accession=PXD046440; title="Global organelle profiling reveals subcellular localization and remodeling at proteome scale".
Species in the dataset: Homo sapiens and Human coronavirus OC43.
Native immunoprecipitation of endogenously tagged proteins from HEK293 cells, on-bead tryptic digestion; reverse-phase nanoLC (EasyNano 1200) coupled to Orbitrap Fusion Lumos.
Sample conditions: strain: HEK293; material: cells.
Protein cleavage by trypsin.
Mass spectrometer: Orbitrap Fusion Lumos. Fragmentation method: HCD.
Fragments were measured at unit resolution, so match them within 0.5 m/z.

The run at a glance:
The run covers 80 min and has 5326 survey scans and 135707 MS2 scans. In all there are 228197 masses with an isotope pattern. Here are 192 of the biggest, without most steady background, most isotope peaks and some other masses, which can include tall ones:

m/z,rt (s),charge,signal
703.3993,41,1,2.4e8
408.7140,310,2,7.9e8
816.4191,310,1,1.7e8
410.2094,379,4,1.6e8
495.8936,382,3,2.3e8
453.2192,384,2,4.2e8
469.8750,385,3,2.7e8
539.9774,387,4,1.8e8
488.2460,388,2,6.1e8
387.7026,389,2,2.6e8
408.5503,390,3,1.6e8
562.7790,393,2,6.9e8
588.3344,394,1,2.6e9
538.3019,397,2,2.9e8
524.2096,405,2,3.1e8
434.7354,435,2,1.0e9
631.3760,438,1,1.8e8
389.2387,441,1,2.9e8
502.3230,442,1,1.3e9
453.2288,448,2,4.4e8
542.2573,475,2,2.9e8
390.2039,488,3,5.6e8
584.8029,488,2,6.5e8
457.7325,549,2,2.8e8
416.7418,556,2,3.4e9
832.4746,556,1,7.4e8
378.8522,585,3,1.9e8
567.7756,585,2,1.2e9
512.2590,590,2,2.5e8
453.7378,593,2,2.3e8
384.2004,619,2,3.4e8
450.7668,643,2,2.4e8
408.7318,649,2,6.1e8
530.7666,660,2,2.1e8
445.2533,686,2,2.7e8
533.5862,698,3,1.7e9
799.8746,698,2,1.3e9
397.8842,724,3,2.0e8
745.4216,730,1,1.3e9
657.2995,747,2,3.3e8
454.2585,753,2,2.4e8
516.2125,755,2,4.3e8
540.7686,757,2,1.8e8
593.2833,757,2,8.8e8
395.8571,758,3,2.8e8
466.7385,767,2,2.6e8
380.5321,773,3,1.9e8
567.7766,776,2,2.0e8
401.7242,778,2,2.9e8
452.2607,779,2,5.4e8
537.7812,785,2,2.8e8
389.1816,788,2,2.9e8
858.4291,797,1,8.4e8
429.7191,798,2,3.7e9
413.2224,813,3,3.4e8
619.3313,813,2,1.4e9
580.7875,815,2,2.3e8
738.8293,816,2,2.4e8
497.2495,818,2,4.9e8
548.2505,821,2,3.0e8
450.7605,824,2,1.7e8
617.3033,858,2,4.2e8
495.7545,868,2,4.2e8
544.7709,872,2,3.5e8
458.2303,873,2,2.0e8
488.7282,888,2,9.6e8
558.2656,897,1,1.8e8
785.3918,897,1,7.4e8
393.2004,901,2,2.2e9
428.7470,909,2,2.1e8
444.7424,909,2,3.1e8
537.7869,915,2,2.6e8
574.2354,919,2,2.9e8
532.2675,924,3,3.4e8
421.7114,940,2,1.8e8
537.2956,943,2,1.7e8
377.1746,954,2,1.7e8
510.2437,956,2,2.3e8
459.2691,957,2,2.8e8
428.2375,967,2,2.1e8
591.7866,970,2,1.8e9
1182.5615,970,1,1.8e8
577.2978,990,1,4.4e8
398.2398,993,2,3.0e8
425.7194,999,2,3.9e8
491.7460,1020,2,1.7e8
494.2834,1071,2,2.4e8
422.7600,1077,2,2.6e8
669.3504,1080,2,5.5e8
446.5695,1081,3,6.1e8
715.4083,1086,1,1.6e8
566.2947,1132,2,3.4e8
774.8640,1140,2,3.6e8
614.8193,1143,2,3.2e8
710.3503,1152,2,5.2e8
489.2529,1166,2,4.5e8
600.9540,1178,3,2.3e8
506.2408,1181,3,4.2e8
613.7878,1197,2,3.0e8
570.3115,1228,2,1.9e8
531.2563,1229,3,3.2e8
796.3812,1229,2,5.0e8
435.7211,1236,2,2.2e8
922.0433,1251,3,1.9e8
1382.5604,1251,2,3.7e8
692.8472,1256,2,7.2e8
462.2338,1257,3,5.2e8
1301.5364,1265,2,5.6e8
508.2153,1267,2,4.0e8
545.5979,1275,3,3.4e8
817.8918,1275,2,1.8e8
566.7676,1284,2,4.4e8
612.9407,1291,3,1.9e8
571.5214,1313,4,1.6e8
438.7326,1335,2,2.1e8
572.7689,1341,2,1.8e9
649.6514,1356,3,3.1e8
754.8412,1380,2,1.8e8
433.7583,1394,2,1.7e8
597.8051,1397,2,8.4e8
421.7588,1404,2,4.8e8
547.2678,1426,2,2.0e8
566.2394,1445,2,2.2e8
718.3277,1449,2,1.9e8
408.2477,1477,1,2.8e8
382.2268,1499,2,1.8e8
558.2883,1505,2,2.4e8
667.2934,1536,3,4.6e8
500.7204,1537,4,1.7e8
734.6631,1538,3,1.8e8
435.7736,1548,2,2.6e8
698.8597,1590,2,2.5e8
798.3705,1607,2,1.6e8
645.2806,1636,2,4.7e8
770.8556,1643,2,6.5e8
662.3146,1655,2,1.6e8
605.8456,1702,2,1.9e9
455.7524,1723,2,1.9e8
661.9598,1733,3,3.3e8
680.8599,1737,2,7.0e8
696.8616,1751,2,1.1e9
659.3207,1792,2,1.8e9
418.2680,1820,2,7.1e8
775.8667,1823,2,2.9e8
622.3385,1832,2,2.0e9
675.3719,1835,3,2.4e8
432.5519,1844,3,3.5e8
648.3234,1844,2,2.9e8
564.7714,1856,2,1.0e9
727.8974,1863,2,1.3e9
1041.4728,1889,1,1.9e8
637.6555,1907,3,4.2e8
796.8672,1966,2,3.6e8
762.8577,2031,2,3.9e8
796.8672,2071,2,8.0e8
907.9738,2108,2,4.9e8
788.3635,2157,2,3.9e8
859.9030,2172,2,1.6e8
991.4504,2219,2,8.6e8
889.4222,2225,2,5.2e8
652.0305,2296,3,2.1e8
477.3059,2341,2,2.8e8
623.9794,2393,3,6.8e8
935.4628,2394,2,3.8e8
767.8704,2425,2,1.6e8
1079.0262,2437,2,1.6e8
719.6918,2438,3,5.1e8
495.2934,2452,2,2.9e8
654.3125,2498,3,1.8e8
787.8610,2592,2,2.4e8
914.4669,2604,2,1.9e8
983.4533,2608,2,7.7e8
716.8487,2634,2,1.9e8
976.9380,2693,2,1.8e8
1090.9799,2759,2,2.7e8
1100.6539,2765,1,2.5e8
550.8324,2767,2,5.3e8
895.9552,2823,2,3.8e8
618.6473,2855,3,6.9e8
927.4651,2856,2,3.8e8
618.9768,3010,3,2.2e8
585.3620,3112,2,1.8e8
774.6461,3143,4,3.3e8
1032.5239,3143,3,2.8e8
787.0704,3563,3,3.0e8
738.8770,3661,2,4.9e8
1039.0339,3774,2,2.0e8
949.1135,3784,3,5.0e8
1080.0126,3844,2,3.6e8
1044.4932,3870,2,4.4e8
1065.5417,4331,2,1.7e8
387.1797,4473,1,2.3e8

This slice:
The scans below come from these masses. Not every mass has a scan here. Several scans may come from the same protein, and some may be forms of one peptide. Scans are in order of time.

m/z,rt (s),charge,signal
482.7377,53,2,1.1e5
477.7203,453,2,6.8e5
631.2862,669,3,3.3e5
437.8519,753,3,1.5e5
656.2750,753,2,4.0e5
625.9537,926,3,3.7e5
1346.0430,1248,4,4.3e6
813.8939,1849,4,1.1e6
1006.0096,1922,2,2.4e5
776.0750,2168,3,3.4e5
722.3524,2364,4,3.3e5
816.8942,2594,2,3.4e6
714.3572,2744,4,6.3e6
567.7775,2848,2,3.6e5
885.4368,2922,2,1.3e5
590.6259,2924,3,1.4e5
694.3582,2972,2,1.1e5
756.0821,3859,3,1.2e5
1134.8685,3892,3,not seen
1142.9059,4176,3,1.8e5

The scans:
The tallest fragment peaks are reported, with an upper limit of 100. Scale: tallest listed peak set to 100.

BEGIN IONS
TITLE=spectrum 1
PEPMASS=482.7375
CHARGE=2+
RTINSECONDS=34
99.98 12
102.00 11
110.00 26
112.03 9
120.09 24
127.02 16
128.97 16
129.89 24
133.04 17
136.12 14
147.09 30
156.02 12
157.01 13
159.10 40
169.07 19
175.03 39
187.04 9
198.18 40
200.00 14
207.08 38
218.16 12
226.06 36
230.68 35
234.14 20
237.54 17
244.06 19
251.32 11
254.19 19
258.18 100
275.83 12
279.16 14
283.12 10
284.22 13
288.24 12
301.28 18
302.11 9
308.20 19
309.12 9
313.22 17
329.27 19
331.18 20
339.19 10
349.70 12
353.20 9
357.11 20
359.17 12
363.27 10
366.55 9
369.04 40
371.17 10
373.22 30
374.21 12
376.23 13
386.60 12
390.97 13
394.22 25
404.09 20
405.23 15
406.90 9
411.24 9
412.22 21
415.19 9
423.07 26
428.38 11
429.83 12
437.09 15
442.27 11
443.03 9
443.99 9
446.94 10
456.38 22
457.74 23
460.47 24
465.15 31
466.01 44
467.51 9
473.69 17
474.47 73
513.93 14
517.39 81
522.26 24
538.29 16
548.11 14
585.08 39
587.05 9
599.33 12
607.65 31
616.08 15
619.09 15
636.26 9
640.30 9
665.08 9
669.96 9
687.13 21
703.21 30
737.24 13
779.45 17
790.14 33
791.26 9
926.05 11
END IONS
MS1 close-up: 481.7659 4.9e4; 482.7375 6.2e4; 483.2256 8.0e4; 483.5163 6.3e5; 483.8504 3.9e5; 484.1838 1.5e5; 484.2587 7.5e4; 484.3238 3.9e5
Assignment: SSSSVGSPTR
Reliability: near certain
Not ruled out: -
Annotation: 517.39 y5, 175.03 y1 or b2, 790.14 y8 or b9, 147.09 a2, 373.22 y3, 703.21 y7, 234.14 a3, 244.06 b3-18, 473.69 precursor-18(2+), 157.01 b2-18 or y1-18

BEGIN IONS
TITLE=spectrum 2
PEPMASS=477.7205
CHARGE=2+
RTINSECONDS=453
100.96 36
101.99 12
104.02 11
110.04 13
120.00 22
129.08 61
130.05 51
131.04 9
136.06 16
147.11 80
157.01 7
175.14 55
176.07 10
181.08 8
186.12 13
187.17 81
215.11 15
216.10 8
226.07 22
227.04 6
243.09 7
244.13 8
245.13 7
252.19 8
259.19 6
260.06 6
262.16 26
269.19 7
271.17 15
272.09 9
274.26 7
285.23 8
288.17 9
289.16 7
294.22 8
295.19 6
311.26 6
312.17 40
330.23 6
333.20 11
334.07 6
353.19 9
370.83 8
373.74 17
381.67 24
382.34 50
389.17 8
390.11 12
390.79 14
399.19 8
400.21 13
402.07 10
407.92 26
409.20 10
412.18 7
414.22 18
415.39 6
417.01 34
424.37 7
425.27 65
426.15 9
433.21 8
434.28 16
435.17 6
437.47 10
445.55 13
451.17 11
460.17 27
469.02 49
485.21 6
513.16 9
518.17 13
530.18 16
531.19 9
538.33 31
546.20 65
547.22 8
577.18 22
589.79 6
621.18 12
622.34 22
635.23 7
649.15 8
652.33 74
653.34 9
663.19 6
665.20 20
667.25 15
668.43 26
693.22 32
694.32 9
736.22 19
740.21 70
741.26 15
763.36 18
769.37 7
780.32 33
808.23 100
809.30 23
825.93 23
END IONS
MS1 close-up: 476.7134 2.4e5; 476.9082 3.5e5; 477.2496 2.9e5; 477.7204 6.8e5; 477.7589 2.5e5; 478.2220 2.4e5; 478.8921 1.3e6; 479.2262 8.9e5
Assignment: MREEFDK
Reliability: very likely
Not ruled out: -
Annotation: 808.23 b6, 147.11 y1, 546.20 b4, 129.08 y1-18, 469.02 precursor-18(2+), 417.01 b3, 693.22 b5, 538.33 y4, 262.16 y2, 809.30 b6 M+1, 120.00 immonium F, 667.25 y5, 271.17 b2-17, 400.21 b3-17, 409.20 y3, 694.32 b5 M+1, 288.17 b2, 547.22 b4 M+1, 244.13 y2-18, 389.17 a3, 649.15 y5-18, 399.19 b3-18, 412.18 y6(2+), 260.06 a2

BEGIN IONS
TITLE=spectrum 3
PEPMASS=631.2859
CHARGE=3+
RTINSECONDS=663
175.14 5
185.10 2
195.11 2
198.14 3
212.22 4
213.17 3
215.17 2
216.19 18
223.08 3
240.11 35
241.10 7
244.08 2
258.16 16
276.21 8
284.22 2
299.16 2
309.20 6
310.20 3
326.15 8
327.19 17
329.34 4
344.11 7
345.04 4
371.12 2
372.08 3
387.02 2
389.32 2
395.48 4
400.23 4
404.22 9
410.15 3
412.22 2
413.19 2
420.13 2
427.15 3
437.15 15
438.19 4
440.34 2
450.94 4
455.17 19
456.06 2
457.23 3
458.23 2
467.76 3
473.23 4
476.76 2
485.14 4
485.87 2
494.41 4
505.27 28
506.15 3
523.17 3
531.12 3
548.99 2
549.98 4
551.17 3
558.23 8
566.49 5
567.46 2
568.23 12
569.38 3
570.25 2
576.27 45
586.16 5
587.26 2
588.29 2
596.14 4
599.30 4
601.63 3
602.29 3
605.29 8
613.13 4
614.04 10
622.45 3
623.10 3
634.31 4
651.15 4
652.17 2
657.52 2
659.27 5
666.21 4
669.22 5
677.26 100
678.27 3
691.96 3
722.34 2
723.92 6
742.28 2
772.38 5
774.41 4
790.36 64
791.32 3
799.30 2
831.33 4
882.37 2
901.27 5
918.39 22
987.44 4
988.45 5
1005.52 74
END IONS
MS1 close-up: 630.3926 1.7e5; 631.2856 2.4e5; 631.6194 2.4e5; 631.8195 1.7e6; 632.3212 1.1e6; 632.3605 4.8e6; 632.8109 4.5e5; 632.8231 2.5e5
Assignment: ETNTDEAANDNM[+15.9949]AVRPK
Reliability: very likely
Not ruled out: -
Annotation: 327.19 b3-18, 400.23 y3

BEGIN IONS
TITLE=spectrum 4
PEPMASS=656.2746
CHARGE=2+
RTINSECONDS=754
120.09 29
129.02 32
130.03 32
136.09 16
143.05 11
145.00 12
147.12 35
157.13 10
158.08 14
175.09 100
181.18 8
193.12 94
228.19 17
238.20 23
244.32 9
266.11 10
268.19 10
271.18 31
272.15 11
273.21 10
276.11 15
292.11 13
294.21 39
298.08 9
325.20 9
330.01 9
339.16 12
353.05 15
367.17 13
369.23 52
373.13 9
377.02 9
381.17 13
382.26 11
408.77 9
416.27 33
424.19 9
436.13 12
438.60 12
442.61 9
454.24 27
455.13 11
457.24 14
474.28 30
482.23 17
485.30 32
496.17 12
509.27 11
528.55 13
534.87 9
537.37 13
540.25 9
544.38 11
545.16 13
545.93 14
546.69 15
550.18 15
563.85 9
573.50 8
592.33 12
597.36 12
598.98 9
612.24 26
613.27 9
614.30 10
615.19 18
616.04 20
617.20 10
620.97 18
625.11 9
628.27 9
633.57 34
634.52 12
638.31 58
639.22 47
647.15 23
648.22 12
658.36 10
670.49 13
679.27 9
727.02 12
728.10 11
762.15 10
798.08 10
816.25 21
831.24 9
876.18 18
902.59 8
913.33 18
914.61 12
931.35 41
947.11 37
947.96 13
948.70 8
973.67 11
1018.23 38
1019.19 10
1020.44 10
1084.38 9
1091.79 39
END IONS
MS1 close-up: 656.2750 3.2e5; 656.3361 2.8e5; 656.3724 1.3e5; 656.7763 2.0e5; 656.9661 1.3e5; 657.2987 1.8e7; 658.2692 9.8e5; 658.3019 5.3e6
Assignment: [+57.0215]-YC[+57.0215]DHENAAFK
Reliability: very likely
Not ruled out: -
Annotation: 193.12 a1, 931.35 y8, 294.21 y2, 1018.23 b8, 947.11 b7, 147.12 y1, 129.02 y1-18, 474.28 b7(2+), 120.09 immonium F, 647.15 precursor-18(2+), 816.25 y7, 876.18 b6, 615.19 b4-18, 136.09 immonium Y, 276.11 y2-18 or y5(2+), 353.05 a2, 550.18 y5, 381.17 b2, 947.96 b7 M+1, 436.13 y4, 496.17 b3, 1019.19 b8 M+1, 762.15 b5, 679.27 y6

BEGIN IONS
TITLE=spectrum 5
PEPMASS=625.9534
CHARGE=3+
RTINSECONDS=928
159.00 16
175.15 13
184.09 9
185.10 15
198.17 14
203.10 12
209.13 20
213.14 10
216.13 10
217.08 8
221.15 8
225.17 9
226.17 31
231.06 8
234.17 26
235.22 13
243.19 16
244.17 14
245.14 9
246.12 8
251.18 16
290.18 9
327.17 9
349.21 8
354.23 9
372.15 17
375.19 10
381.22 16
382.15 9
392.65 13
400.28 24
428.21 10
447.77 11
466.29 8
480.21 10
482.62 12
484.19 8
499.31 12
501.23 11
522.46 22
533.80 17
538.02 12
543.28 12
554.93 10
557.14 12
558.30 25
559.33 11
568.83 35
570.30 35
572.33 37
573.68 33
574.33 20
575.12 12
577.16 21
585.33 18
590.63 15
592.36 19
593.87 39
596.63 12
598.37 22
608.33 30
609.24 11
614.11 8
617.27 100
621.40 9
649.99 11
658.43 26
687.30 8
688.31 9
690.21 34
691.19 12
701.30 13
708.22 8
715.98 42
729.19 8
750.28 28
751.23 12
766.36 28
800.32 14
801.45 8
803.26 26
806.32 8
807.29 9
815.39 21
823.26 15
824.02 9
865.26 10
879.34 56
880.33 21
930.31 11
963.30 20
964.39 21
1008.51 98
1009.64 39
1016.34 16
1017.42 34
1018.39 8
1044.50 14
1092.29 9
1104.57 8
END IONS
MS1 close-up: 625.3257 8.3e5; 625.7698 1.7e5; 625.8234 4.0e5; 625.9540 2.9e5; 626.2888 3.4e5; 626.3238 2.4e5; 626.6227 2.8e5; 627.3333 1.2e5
Assignment: ETNTDEAANDNMAVRPK
Reliability: near certain
Not ruled out: -
Annotation: 715.98 y13(2+), 593.87 y11(2+), 570.30 y5, 690.21 b6, 226.17 y2-18, 766.36 y14(2+), 658.43 y12(2+), 558.30 y10(2+), 400.28 y3, 815.39 y7, 823.26 y15(2+), 1044.50 y9, 701.30 y6, 203.10 a2, 499.31 y4, 691.19 b6 M+1, 930.31 y8, 231.06 b2, 349.21 y9(3+)

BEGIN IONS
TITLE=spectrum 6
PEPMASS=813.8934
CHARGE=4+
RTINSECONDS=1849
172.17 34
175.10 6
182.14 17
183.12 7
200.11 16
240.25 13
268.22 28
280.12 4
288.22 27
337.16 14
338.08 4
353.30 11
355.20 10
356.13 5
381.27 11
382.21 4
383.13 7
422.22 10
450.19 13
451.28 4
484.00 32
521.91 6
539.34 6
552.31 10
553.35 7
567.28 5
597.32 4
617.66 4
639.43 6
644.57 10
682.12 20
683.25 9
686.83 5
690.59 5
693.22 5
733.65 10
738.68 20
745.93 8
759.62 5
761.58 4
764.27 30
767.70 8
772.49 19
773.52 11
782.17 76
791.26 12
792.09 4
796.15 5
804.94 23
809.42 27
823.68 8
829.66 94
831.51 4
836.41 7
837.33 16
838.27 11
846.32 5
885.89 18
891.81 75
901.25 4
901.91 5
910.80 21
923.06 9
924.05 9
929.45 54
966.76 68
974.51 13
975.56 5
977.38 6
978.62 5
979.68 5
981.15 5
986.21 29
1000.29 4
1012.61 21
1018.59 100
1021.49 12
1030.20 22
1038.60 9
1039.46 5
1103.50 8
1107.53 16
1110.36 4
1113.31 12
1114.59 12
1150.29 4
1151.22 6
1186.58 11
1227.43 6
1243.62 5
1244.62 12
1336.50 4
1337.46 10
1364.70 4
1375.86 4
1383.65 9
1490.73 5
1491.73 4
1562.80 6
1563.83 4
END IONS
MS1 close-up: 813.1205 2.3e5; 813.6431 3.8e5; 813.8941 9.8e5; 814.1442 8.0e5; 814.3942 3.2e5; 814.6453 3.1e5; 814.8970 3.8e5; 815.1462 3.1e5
Assignment: QAPGLLWDASHQQEQPTSSSHHGGAGAVEIR via the M+1 peak
Reliability: likely
Not ruled out: QAPGLLWDASHQQEQ[+0.9840]PTSSSHHGGAGAVEIR [long shot]
Annotation for the first candidate: 1018.59 y29(3+), 829.66 y24(3+) or y9, 782.17 y16(2+), 891.81 y25(3+), 966.76 y10 or y27(3+), 929.45 y26(3+), 172.17 a2, 484.00 y10(2+), 986.21 y28(3+), 809.42 precursor-18(4+), 288.22 y2, 910.80 y18(2+), 738.68 y21(3+), 772.49 y8, 182.14 b2-18, 200.11 b2, 337.16 b4-17, 974.51 y19(2+), 450.19 b5-17, 791.26 y23(3+), 1021.49 b10-18, 773.52 y8 M+1, 552.31 y11(2+) or a6, 733.65 y15(2+), 644.57 y6, 1038.60 y20(2+), 767.70 y22(3+), 1103.50 y11, 175.10 y1, 1562.80 y16, 639.43 y13(2+), 1243.62 y24(2+), 280.12 b3-17, 1563.83 y16 M+1, 1364.70 y14, 451.28 b5-17 M+1

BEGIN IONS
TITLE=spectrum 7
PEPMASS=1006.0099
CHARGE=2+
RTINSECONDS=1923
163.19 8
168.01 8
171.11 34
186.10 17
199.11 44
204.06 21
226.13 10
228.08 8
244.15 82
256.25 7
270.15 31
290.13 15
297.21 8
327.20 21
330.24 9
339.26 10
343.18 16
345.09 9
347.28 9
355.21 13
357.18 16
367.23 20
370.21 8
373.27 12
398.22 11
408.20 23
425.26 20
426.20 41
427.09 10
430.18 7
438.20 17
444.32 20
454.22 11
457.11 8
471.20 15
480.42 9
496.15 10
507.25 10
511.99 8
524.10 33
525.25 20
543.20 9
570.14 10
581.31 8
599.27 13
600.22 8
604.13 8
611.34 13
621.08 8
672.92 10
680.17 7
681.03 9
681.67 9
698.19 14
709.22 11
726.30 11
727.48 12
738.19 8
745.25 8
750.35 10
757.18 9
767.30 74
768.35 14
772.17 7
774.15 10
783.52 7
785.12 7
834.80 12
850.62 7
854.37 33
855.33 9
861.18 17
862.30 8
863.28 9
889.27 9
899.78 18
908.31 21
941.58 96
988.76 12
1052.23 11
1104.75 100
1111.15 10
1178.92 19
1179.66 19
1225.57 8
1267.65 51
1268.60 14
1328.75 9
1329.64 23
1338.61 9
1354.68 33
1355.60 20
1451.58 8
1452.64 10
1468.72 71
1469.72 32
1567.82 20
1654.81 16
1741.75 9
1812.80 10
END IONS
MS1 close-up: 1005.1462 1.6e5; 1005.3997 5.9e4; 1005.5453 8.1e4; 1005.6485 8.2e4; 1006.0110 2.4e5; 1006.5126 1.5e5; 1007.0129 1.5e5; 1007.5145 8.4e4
Assignment: VVASSVNSYYSSPAQQVPK
Reliability: near certain
Not ruled out: -
Annotation: 1104.75 y10, 941.58 y9, 244.15 y2, 767.30 y7, 1468.72 y13, 1267.65 y11, 199.11 b2, 426.20 b5-18, 171.11 a2, 1354.68 y12, 854.37 y8, 1469.72 y13 M+1, 270.15 b3, 1567.82 y14, 1355.60 y12 M+1, 444.32 b5, 357.18 b4, 343.18 y3, 1654.81 y15, 471.20 y4, 1268.60 y11 M+1, 768.35 y7 M+1, 599.27 y5, 727.48 b8-17, 726.30 b8-18, 454.22 y4-17, 226.13 y2-18, 339.26 b4-18, 750.35 y7-17, 1812.80 y17, 427.09 b5-18 M+1, 855.33 y8 M+1, 1741.75 y16, 543.20 b6, 581.31 y5-18

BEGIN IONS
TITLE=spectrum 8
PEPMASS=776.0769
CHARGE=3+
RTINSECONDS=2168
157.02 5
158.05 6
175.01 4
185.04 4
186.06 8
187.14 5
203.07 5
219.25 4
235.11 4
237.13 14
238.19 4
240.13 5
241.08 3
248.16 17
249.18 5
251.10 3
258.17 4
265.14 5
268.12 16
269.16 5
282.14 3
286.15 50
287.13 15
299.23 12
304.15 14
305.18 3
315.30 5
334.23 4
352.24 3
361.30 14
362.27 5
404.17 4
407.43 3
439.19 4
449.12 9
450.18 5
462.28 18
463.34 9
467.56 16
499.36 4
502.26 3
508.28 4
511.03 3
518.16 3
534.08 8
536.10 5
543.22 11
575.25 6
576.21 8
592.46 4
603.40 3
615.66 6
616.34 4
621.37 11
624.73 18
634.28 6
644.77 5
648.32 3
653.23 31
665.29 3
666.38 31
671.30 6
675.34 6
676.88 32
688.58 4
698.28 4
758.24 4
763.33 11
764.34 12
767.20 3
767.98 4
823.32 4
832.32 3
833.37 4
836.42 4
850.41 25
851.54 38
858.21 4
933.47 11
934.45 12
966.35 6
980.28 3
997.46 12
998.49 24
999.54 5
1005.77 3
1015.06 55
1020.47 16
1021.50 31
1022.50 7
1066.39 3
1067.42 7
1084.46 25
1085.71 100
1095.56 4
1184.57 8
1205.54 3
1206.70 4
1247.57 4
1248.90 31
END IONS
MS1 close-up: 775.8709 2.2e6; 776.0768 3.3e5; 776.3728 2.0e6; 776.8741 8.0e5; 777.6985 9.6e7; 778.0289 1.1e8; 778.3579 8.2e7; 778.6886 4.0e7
Assignment: unknown

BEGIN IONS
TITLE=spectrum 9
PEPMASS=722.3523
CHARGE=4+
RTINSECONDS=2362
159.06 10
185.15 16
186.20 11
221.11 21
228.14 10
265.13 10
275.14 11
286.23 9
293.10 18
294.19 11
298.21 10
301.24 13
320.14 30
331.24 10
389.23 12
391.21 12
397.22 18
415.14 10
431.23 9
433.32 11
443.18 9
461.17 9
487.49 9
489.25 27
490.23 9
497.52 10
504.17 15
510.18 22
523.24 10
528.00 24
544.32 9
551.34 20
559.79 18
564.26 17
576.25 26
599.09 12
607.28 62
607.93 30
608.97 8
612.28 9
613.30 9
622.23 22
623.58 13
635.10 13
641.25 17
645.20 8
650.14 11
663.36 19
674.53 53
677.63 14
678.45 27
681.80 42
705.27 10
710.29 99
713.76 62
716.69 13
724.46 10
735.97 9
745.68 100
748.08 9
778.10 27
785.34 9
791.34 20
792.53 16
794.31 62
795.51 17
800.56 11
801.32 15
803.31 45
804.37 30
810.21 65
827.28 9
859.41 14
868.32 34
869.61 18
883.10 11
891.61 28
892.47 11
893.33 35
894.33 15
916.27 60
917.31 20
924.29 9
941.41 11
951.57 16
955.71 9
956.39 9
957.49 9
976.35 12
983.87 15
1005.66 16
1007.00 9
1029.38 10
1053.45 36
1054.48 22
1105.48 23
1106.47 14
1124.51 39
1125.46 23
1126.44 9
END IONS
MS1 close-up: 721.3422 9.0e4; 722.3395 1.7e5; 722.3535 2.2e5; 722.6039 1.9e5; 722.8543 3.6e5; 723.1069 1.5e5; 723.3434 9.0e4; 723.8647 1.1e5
Assignment: LATM[+15.9949]MVQGQEYEAGGSVIHPLNLHM[+15.9949]K
Reliability: very likely
Not ruled out: LATMM[+15.9949]VQGQEYEAGGSVIHPLNLHM[+15.9949]K [long shot]
Annotation for the first candidate: 745.68 y14(2+), 710.29 y13(2+), 810.21 y15(2+), 868.32 y7, 891.61 y16(2+), 1105.48 b10, 791.34 b7, 663.36 b6, 564.26 b5, 185.15 b2, 1005.66 y8, 1106.47 b10 M+1, 976.35 b9, 941.41 b18(2+), 433.32 b4, 544.32 y4, 286.23 b3, 431.23 y3

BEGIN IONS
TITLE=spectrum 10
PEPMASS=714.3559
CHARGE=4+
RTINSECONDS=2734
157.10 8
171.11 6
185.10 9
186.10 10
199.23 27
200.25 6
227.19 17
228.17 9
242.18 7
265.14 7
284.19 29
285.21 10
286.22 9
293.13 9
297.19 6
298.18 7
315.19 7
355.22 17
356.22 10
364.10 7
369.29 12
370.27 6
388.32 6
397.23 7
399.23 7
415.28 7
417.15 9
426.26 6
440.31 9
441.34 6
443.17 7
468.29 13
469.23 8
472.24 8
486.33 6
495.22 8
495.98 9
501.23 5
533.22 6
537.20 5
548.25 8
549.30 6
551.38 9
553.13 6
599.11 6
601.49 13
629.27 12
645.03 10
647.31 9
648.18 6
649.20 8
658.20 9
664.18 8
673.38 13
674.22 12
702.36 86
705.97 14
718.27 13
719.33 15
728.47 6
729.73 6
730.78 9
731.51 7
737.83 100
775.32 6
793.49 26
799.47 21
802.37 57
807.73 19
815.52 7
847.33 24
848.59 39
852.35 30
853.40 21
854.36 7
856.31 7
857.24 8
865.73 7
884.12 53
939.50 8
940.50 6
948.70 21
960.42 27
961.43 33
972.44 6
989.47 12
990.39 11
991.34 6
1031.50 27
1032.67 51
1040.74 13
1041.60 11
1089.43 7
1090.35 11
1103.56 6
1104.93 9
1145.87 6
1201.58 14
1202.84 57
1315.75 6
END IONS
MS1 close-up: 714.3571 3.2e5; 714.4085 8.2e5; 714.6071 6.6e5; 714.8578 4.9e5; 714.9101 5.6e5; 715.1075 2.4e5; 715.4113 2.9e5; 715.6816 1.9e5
Assignment: LATMMVQGQEYEAGGSVIHPLNLHMK
Reliability: near certain
Not ruled out: -
Annotation: 737.83 y14(2+), 702.36 y13(2+), 802.37 y15(2+), 852.35 y7, 960.42 b9, 1201.58 y10, 601.49 y10(2+), 468.29 y13(3+), 673.38 y12(2+), 1040.74 y19(2+), 989.47 y8, 629.27 b6-18, 645.03 y11(2+), 1104.93 y20(2+), 417.15 b4, 185.10 b2, 647.31 b6, 548.25 b5, 495.22 y8(2+), 157.10 a2, 415.28 y3, 1089.43 b10, 972.44 y8-17, 775.32 b7

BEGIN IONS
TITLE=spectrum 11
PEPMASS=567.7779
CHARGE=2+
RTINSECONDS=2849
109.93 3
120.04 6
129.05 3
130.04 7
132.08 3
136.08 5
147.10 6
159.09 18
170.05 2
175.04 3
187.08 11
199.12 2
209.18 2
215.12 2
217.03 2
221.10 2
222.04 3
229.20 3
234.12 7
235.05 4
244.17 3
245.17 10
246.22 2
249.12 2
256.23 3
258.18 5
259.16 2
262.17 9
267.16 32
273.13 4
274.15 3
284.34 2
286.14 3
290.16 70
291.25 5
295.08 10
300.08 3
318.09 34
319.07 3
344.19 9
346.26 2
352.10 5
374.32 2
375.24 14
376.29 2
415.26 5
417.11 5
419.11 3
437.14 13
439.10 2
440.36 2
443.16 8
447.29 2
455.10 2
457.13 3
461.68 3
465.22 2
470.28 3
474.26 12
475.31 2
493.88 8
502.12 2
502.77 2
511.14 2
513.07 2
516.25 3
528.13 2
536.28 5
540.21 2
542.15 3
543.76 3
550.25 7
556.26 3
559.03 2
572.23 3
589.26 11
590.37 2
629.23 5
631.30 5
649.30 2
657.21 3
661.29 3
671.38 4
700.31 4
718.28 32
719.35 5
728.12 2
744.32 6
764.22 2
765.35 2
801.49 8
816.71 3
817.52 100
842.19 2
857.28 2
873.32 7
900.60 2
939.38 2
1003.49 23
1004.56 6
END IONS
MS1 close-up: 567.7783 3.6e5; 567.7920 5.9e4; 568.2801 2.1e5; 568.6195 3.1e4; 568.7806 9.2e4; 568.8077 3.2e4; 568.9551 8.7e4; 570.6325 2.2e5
Assignment: MWVEDVLDK
Reliability: near certain
Not ruled out: -
Annotation: 817.52 y7, 290.16 a2, 318.09 b2, 718.28 y6, 1003.49 y8, 159.09 immonium W, 375.24 y3, 474.26 y4, 589.26 y5, 295.08 y5(2+), 245.17 y2-17, 262.17 y2, 130.04 y1-17, 873.32 b7, 147.10 y1, 1004.56 y8 M+1, 417.11 b3, 719.35 y6 M+1, 700.31 y6-18, 300.08 b2-18, 572.23 y5-17, 661.29 b5, 129.05 y1-18, 528.13 b4-18, 376.29 y3 M+1, 590.37 y5 M+1, 475.31 y4 M+1

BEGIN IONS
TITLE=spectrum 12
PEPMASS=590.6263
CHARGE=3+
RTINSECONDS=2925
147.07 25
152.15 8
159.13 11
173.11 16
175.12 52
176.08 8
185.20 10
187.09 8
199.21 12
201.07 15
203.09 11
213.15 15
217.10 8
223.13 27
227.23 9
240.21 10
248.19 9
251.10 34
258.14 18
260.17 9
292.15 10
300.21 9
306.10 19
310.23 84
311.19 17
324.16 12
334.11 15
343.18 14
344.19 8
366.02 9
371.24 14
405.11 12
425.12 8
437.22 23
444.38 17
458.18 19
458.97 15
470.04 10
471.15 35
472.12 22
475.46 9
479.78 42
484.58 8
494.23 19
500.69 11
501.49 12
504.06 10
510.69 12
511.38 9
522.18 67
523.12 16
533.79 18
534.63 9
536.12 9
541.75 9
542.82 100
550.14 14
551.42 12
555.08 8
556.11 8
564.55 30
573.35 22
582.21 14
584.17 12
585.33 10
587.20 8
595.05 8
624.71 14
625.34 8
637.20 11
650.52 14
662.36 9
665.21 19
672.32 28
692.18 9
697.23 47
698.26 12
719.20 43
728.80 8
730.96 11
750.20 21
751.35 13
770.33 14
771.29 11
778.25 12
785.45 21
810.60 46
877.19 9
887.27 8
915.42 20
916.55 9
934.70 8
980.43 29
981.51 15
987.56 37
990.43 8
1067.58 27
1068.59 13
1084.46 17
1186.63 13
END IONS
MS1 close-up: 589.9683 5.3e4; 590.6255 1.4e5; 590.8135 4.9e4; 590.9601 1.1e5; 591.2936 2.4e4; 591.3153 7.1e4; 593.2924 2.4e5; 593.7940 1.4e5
Assignment: FWHIADLHLDPDYK
Reliability: near certain
Not ruled out: -
Annotation: 310.23 y2, 522.18 y4, 719.20 y12(2+), 479.78 y12(3+), 471.15 b3, 147.07 y1, 750.20 y6, 306.10 a2, 444.38 y7(2+), 523.12 y4 M+1, 334.11 b2, 770.33 b6, 650.52 y11(2+), 624.71 b10(2+), 751.35 y6 M+1, 510.69 b8(2+), 584.17 b4, 159.13 immonium W, 500.69 y8(2+), 730.96 b12(2+), 637.20 y5, 292.15 y2-18, 425.12 y3, 887.27 y7

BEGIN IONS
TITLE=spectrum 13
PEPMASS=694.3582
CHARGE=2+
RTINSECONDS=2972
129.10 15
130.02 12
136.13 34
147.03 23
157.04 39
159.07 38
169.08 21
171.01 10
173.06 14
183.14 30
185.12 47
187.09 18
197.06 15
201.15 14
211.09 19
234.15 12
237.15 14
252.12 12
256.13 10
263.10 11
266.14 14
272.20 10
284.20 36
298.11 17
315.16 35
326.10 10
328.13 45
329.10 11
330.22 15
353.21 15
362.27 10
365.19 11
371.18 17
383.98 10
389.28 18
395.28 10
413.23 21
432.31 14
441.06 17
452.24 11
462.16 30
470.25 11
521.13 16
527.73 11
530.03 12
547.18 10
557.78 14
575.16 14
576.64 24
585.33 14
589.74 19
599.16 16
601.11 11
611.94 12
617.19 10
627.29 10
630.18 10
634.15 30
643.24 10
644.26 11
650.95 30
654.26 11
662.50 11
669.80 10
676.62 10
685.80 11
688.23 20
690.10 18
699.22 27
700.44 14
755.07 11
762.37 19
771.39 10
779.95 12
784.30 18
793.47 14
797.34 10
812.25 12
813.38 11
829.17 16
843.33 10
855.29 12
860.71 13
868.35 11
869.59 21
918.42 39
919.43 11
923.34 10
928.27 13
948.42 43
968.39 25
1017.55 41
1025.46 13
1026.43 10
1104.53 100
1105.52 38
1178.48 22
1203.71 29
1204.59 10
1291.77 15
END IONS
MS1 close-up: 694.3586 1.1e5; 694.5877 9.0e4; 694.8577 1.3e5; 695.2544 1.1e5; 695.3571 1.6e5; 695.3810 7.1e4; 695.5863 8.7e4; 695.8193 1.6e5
Assignment: SPVSVDDLWLEK
Reliability: near certain
Not ruled out: -
Annotation: 1104.53 y9, 185.12 b2, 1017.55 y8, 918.42 y7, 157.04 a2, 1105.52 y9 M+1, 159.07 immonium W, 284.20 b3, 650.95 y11(2+), 1203.71 y10, 147.03 y1, 389.28 y3, 371.18 b4, 129.10 y1-18, 353.21 b4-18, 575.16 y4, 266.14 b3-18, 585.33 b6, 919.43 y7 M+1, 452.24 b5-18, 470.25 b5, 256.13 a3, 1204.59 y10 M+1

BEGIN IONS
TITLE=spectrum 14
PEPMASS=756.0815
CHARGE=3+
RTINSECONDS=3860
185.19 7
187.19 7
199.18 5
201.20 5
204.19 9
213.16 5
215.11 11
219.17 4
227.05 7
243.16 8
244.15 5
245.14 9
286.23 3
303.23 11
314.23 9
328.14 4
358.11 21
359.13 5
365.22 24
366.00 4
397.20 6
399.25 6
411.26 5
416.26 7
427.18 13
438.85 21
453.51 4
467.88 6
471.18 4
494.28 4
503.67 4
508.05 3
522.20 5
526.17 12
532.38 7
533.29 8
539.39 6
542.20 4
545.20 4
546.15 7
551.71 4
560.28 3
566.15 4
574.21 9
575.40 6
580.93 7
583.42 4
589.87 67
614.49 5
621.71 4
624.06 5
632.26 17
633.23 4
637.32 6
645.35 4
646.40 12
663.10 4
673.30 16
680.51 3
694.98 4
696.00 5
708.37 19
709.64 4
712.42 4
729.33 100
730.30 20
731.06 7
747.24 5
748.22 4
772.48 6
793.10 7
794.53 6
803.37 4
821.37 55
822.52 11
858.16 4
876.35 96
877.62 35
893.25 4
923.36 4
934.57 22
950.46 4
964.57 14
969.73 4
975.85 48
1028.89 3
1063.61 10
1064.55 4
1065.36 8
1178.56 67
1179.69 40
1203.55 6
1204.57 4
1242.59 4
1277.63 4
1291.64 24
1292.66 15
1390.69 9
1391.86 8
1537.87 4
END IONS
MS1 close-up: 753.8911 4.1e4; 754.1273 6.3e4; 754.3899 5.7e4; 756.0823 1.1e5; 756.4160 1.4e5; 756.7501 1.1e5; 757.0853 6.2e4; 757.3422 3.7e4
Assignment: HVKEVISQLTRVHGTSSPYK
Reliability: toss-up
Not ruled out: -
Annotation: 876.35 y8, 975.85 y9, 365.22 b3, 1291.64 b11, 438.85 y8(2+), 673.30 y12(2+), 1292.66 b11 M+1, 646.40 b11(2+), 204.19 y3(2+), 1390.69 b12, 1065.36 y19(2+), 1391.86 b12 M+1, 793.10 b14(2+), 696.00 b12(2+), 219.17 b2-18

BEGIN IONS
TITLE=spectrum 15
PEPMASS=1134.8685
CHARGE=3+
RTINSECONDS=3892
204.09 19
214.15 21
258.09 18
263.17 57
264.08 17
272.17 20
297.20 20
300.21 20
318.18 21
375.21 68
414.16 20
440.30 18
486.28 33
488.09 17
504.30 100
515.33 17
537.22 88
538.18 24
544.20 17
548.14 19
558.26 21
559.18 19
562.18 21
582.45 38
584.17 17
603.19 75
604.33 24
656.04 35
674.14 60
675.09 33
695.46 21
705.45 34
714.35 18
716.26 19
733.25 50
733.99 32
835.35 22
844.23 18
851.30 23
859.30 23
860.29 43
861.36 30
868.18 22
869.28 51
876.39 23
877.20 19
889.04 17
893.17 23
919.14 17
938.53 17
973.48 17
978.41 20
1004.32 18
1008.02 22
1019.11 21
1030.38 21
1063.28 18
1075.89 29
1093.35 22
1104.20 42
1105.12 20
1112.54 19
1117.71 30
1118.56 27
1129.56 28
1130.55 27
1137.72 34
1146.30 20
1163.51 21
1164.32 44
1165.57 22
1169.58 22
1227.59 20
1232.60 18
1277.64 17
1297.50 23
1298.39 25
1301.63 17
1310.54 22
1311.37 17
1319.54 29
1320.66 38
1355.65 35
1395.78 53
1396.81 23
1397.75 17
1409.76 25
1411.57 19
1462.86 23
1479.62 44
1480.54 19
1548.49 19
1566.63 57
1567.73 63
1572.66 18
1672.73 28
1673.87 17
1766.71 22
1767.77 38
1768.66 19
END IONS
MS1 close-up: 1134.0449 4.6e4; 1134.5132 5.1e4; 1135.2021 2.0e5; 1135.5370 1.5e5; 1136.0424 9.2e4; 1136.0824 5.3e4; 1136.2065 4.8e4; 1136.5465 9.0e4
Assignment: VNYGQSTDINAFVGAVSLSC[+57.0215]SDSGLWAVEGGNK
Reliability: near certain
Not ruled out: -
Annotation: 504.30 y5, 603.19 y6, 375.21 y4, 1567.73 y15 M+1, 674.14 y7, 1566.63 y15, 733.25 b7-17, 1479.62 y14, 860.29 y8, 582.45 b11(2+), 705.45 b13(2+), 675.09 y7 M+1, 733.99 b14(2+), 861.36 y8 M+1, 1117.71 y11, 1319.54 y13, 1118.56 y11 M+1, 1409.76 b13, 604.33 y6 M+1, 1310.54 b12, 1766.71 y17, 1163.51 b11, 214.15 b2, 1030.38 y10, 318.18 y3, 562.18 b5, 300.21 y3-18, 978.41 b9, 1480.54 y14 M+1, 1232.60 y12, 544.20 b5-18, 1311.37 b12 M+1, 919.14 b18(2+), 1301.63 y13-18, 973.48 y9

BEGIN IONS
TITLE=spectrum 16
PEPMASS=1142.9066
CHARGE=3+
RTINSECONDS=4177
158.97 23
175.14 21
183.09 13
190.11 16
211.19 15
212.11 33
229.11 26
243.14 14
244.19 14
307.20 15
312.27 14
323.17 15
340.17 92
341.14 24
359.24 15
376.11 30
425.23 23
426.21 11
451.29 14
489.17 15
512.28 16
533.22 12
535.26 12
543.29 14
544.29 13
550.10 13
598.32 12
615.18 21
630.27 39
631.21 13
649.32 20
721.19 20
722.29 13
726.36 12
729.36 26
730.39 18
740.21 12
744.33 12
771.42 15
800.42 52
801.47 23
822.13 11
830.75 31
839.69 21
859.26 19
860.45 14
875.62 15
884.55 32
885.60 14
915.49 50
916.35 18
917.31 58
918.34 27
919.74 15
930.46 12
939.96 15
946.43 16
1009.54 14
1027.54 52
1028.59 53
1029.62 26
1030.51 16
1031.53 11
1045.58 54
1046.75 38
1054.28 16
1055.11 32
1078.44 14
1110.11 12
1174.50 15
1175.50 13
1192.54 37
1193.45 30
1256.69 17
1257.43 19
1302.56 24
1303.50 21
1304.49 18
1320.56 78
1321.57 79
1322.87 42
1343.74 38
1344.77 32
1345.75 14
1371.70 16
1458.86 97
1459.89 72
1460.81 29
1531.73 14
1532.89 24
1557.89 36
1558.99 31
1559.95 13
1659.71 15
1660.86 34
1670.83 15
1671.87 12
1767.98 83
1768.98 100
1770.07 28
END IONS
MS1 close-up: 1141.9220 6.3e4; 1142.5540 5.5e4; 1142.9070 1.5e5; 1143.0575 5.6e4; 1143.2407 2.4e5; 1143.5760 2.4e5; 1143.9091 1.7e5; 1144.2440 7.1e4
Assignment: KNEENEDSVFQPNQPLVDSIDLDAVSALLAR
Reliability: near certain
Not ruled out: -
Annotation: 1768.98 y17 M+1, 1458.86 y14, 1767.98 y17, 1321.57 b11 M+1, 1320.56 b11, 1459.89 y14 M+1, 1028.59 y10, 800.42 y8, 915.49 y9, 630.27 y6, 1343.74 y13, 1192.54 b10, 1557.89 y15, 884.55 y17(2+), 1344.77 y13 M+1, 830.75 b14(2+), 1558.99 y15 M+1, 1193.45 b10 M+1, 229.11 y2-17, 1029.62 y10 M+1, 729.36 y7, 1302.56 b11-18, 801.47 y8 M+1, 175.14 y1, 615.18 b5, 859.26 b7, 916.35 y9 M+1, 1256.69 y12, 946.43 b8, 1054.28 y20(2+), 1174.50 b10-18, 1659.71 b14, 1670.83 y16, 359.24 y3, 875.62 y17-18(2+), 243.14 b2, 543.29 y5, 1531.73 b13, 631.21 y6 M+1, 744.33 b6, 726.36 b6-18, 1671.87 y16 M+1

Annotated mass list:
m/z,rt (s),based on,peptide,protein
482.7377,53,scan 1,SSSSVGSPTR,TANC2
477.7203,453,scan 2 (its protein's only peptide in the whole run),MREEFDK,NUDT21 (rests on one peptide)
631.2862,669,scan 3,ETNTDEAANDNM[+15.9949]AVRPK,WWC2
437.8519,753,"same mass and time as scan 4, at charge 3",[+57.0215]-YC[+57.0215]DHENAAFK,TOR1AIP2 (or a close relative)
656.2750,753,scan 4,[+57.0215]-YC[+57.0215]DHENAAFK,TOR1AIP2 (or a close relative)
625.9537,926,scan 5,ETNTDEAANDNMAVRPK,WWC2
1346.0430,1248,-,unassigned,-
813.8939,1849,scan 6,QAPGLLWDASHQQEQPTSSSHHGGAGAVEIR via the M+1 peak (uncertain),"BAD, if the peptide is right"
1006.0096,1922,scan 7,VVASSVNSYYSSPAQQVPK,TOR1AIP2
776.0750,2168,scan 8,unassigned,-
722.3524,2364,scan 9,LATM[+15.9949]MVQGQEYEAGGSVIHPLNLHM[+15.9949]K (site uncertain),PCYOX1
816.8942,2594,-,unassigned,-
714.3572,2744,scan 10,LATMMVQGQEYEAGGSVIHPLNLHMK,PCYOX1
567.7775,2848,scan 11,MWVEDVLDK,PCYOX1
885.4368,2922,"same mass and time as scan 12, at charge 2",FWHIADLHLDPDYK,SMPDL3B
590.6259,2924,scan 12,FWHIADLHLDPDYK,SMPDL3B
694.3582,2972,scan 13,SPVSVDDLWLEK,ARHGEF4
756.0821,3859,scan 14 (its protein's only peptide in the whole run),HVKEVISQLTRVHGTSSPYK (only a guess),"ERVW-1, if the peptide is right (rests on one peptide)"
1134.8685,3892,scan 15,VNYGQSTDINAFVGAVSLSC[+57.0215]SDSGLWAVEGGNK,PCYOX1
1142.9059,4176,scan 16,KNEENEDSVFQPNQPLVDSIDLDAVSALLAR,WWC2

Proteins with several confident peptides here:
- Scans 3, 5 and 16: 2 peptides of Protein WWC2 (WWC2, Q6AWC2). These scans cover residues 833-863 and 965-981 of its 1192 residues.
- Scans 4 and 7: 2 peptides of Torsin-1A-interacting protein 2 (TOR1AIP2, Q8NFQ8). These scans cover residues 230-248 and 381-390 of its 470 residues. 1 of the peptides could also come from a close relative.
- Scans 9, 10, 11 and 15: 3 peptides of Prenylcysteine oxidase 1 (PCYOX1, Q9UHG3). These scans cover residues 75-100, 154-162 and 223-255 of its 505 residues.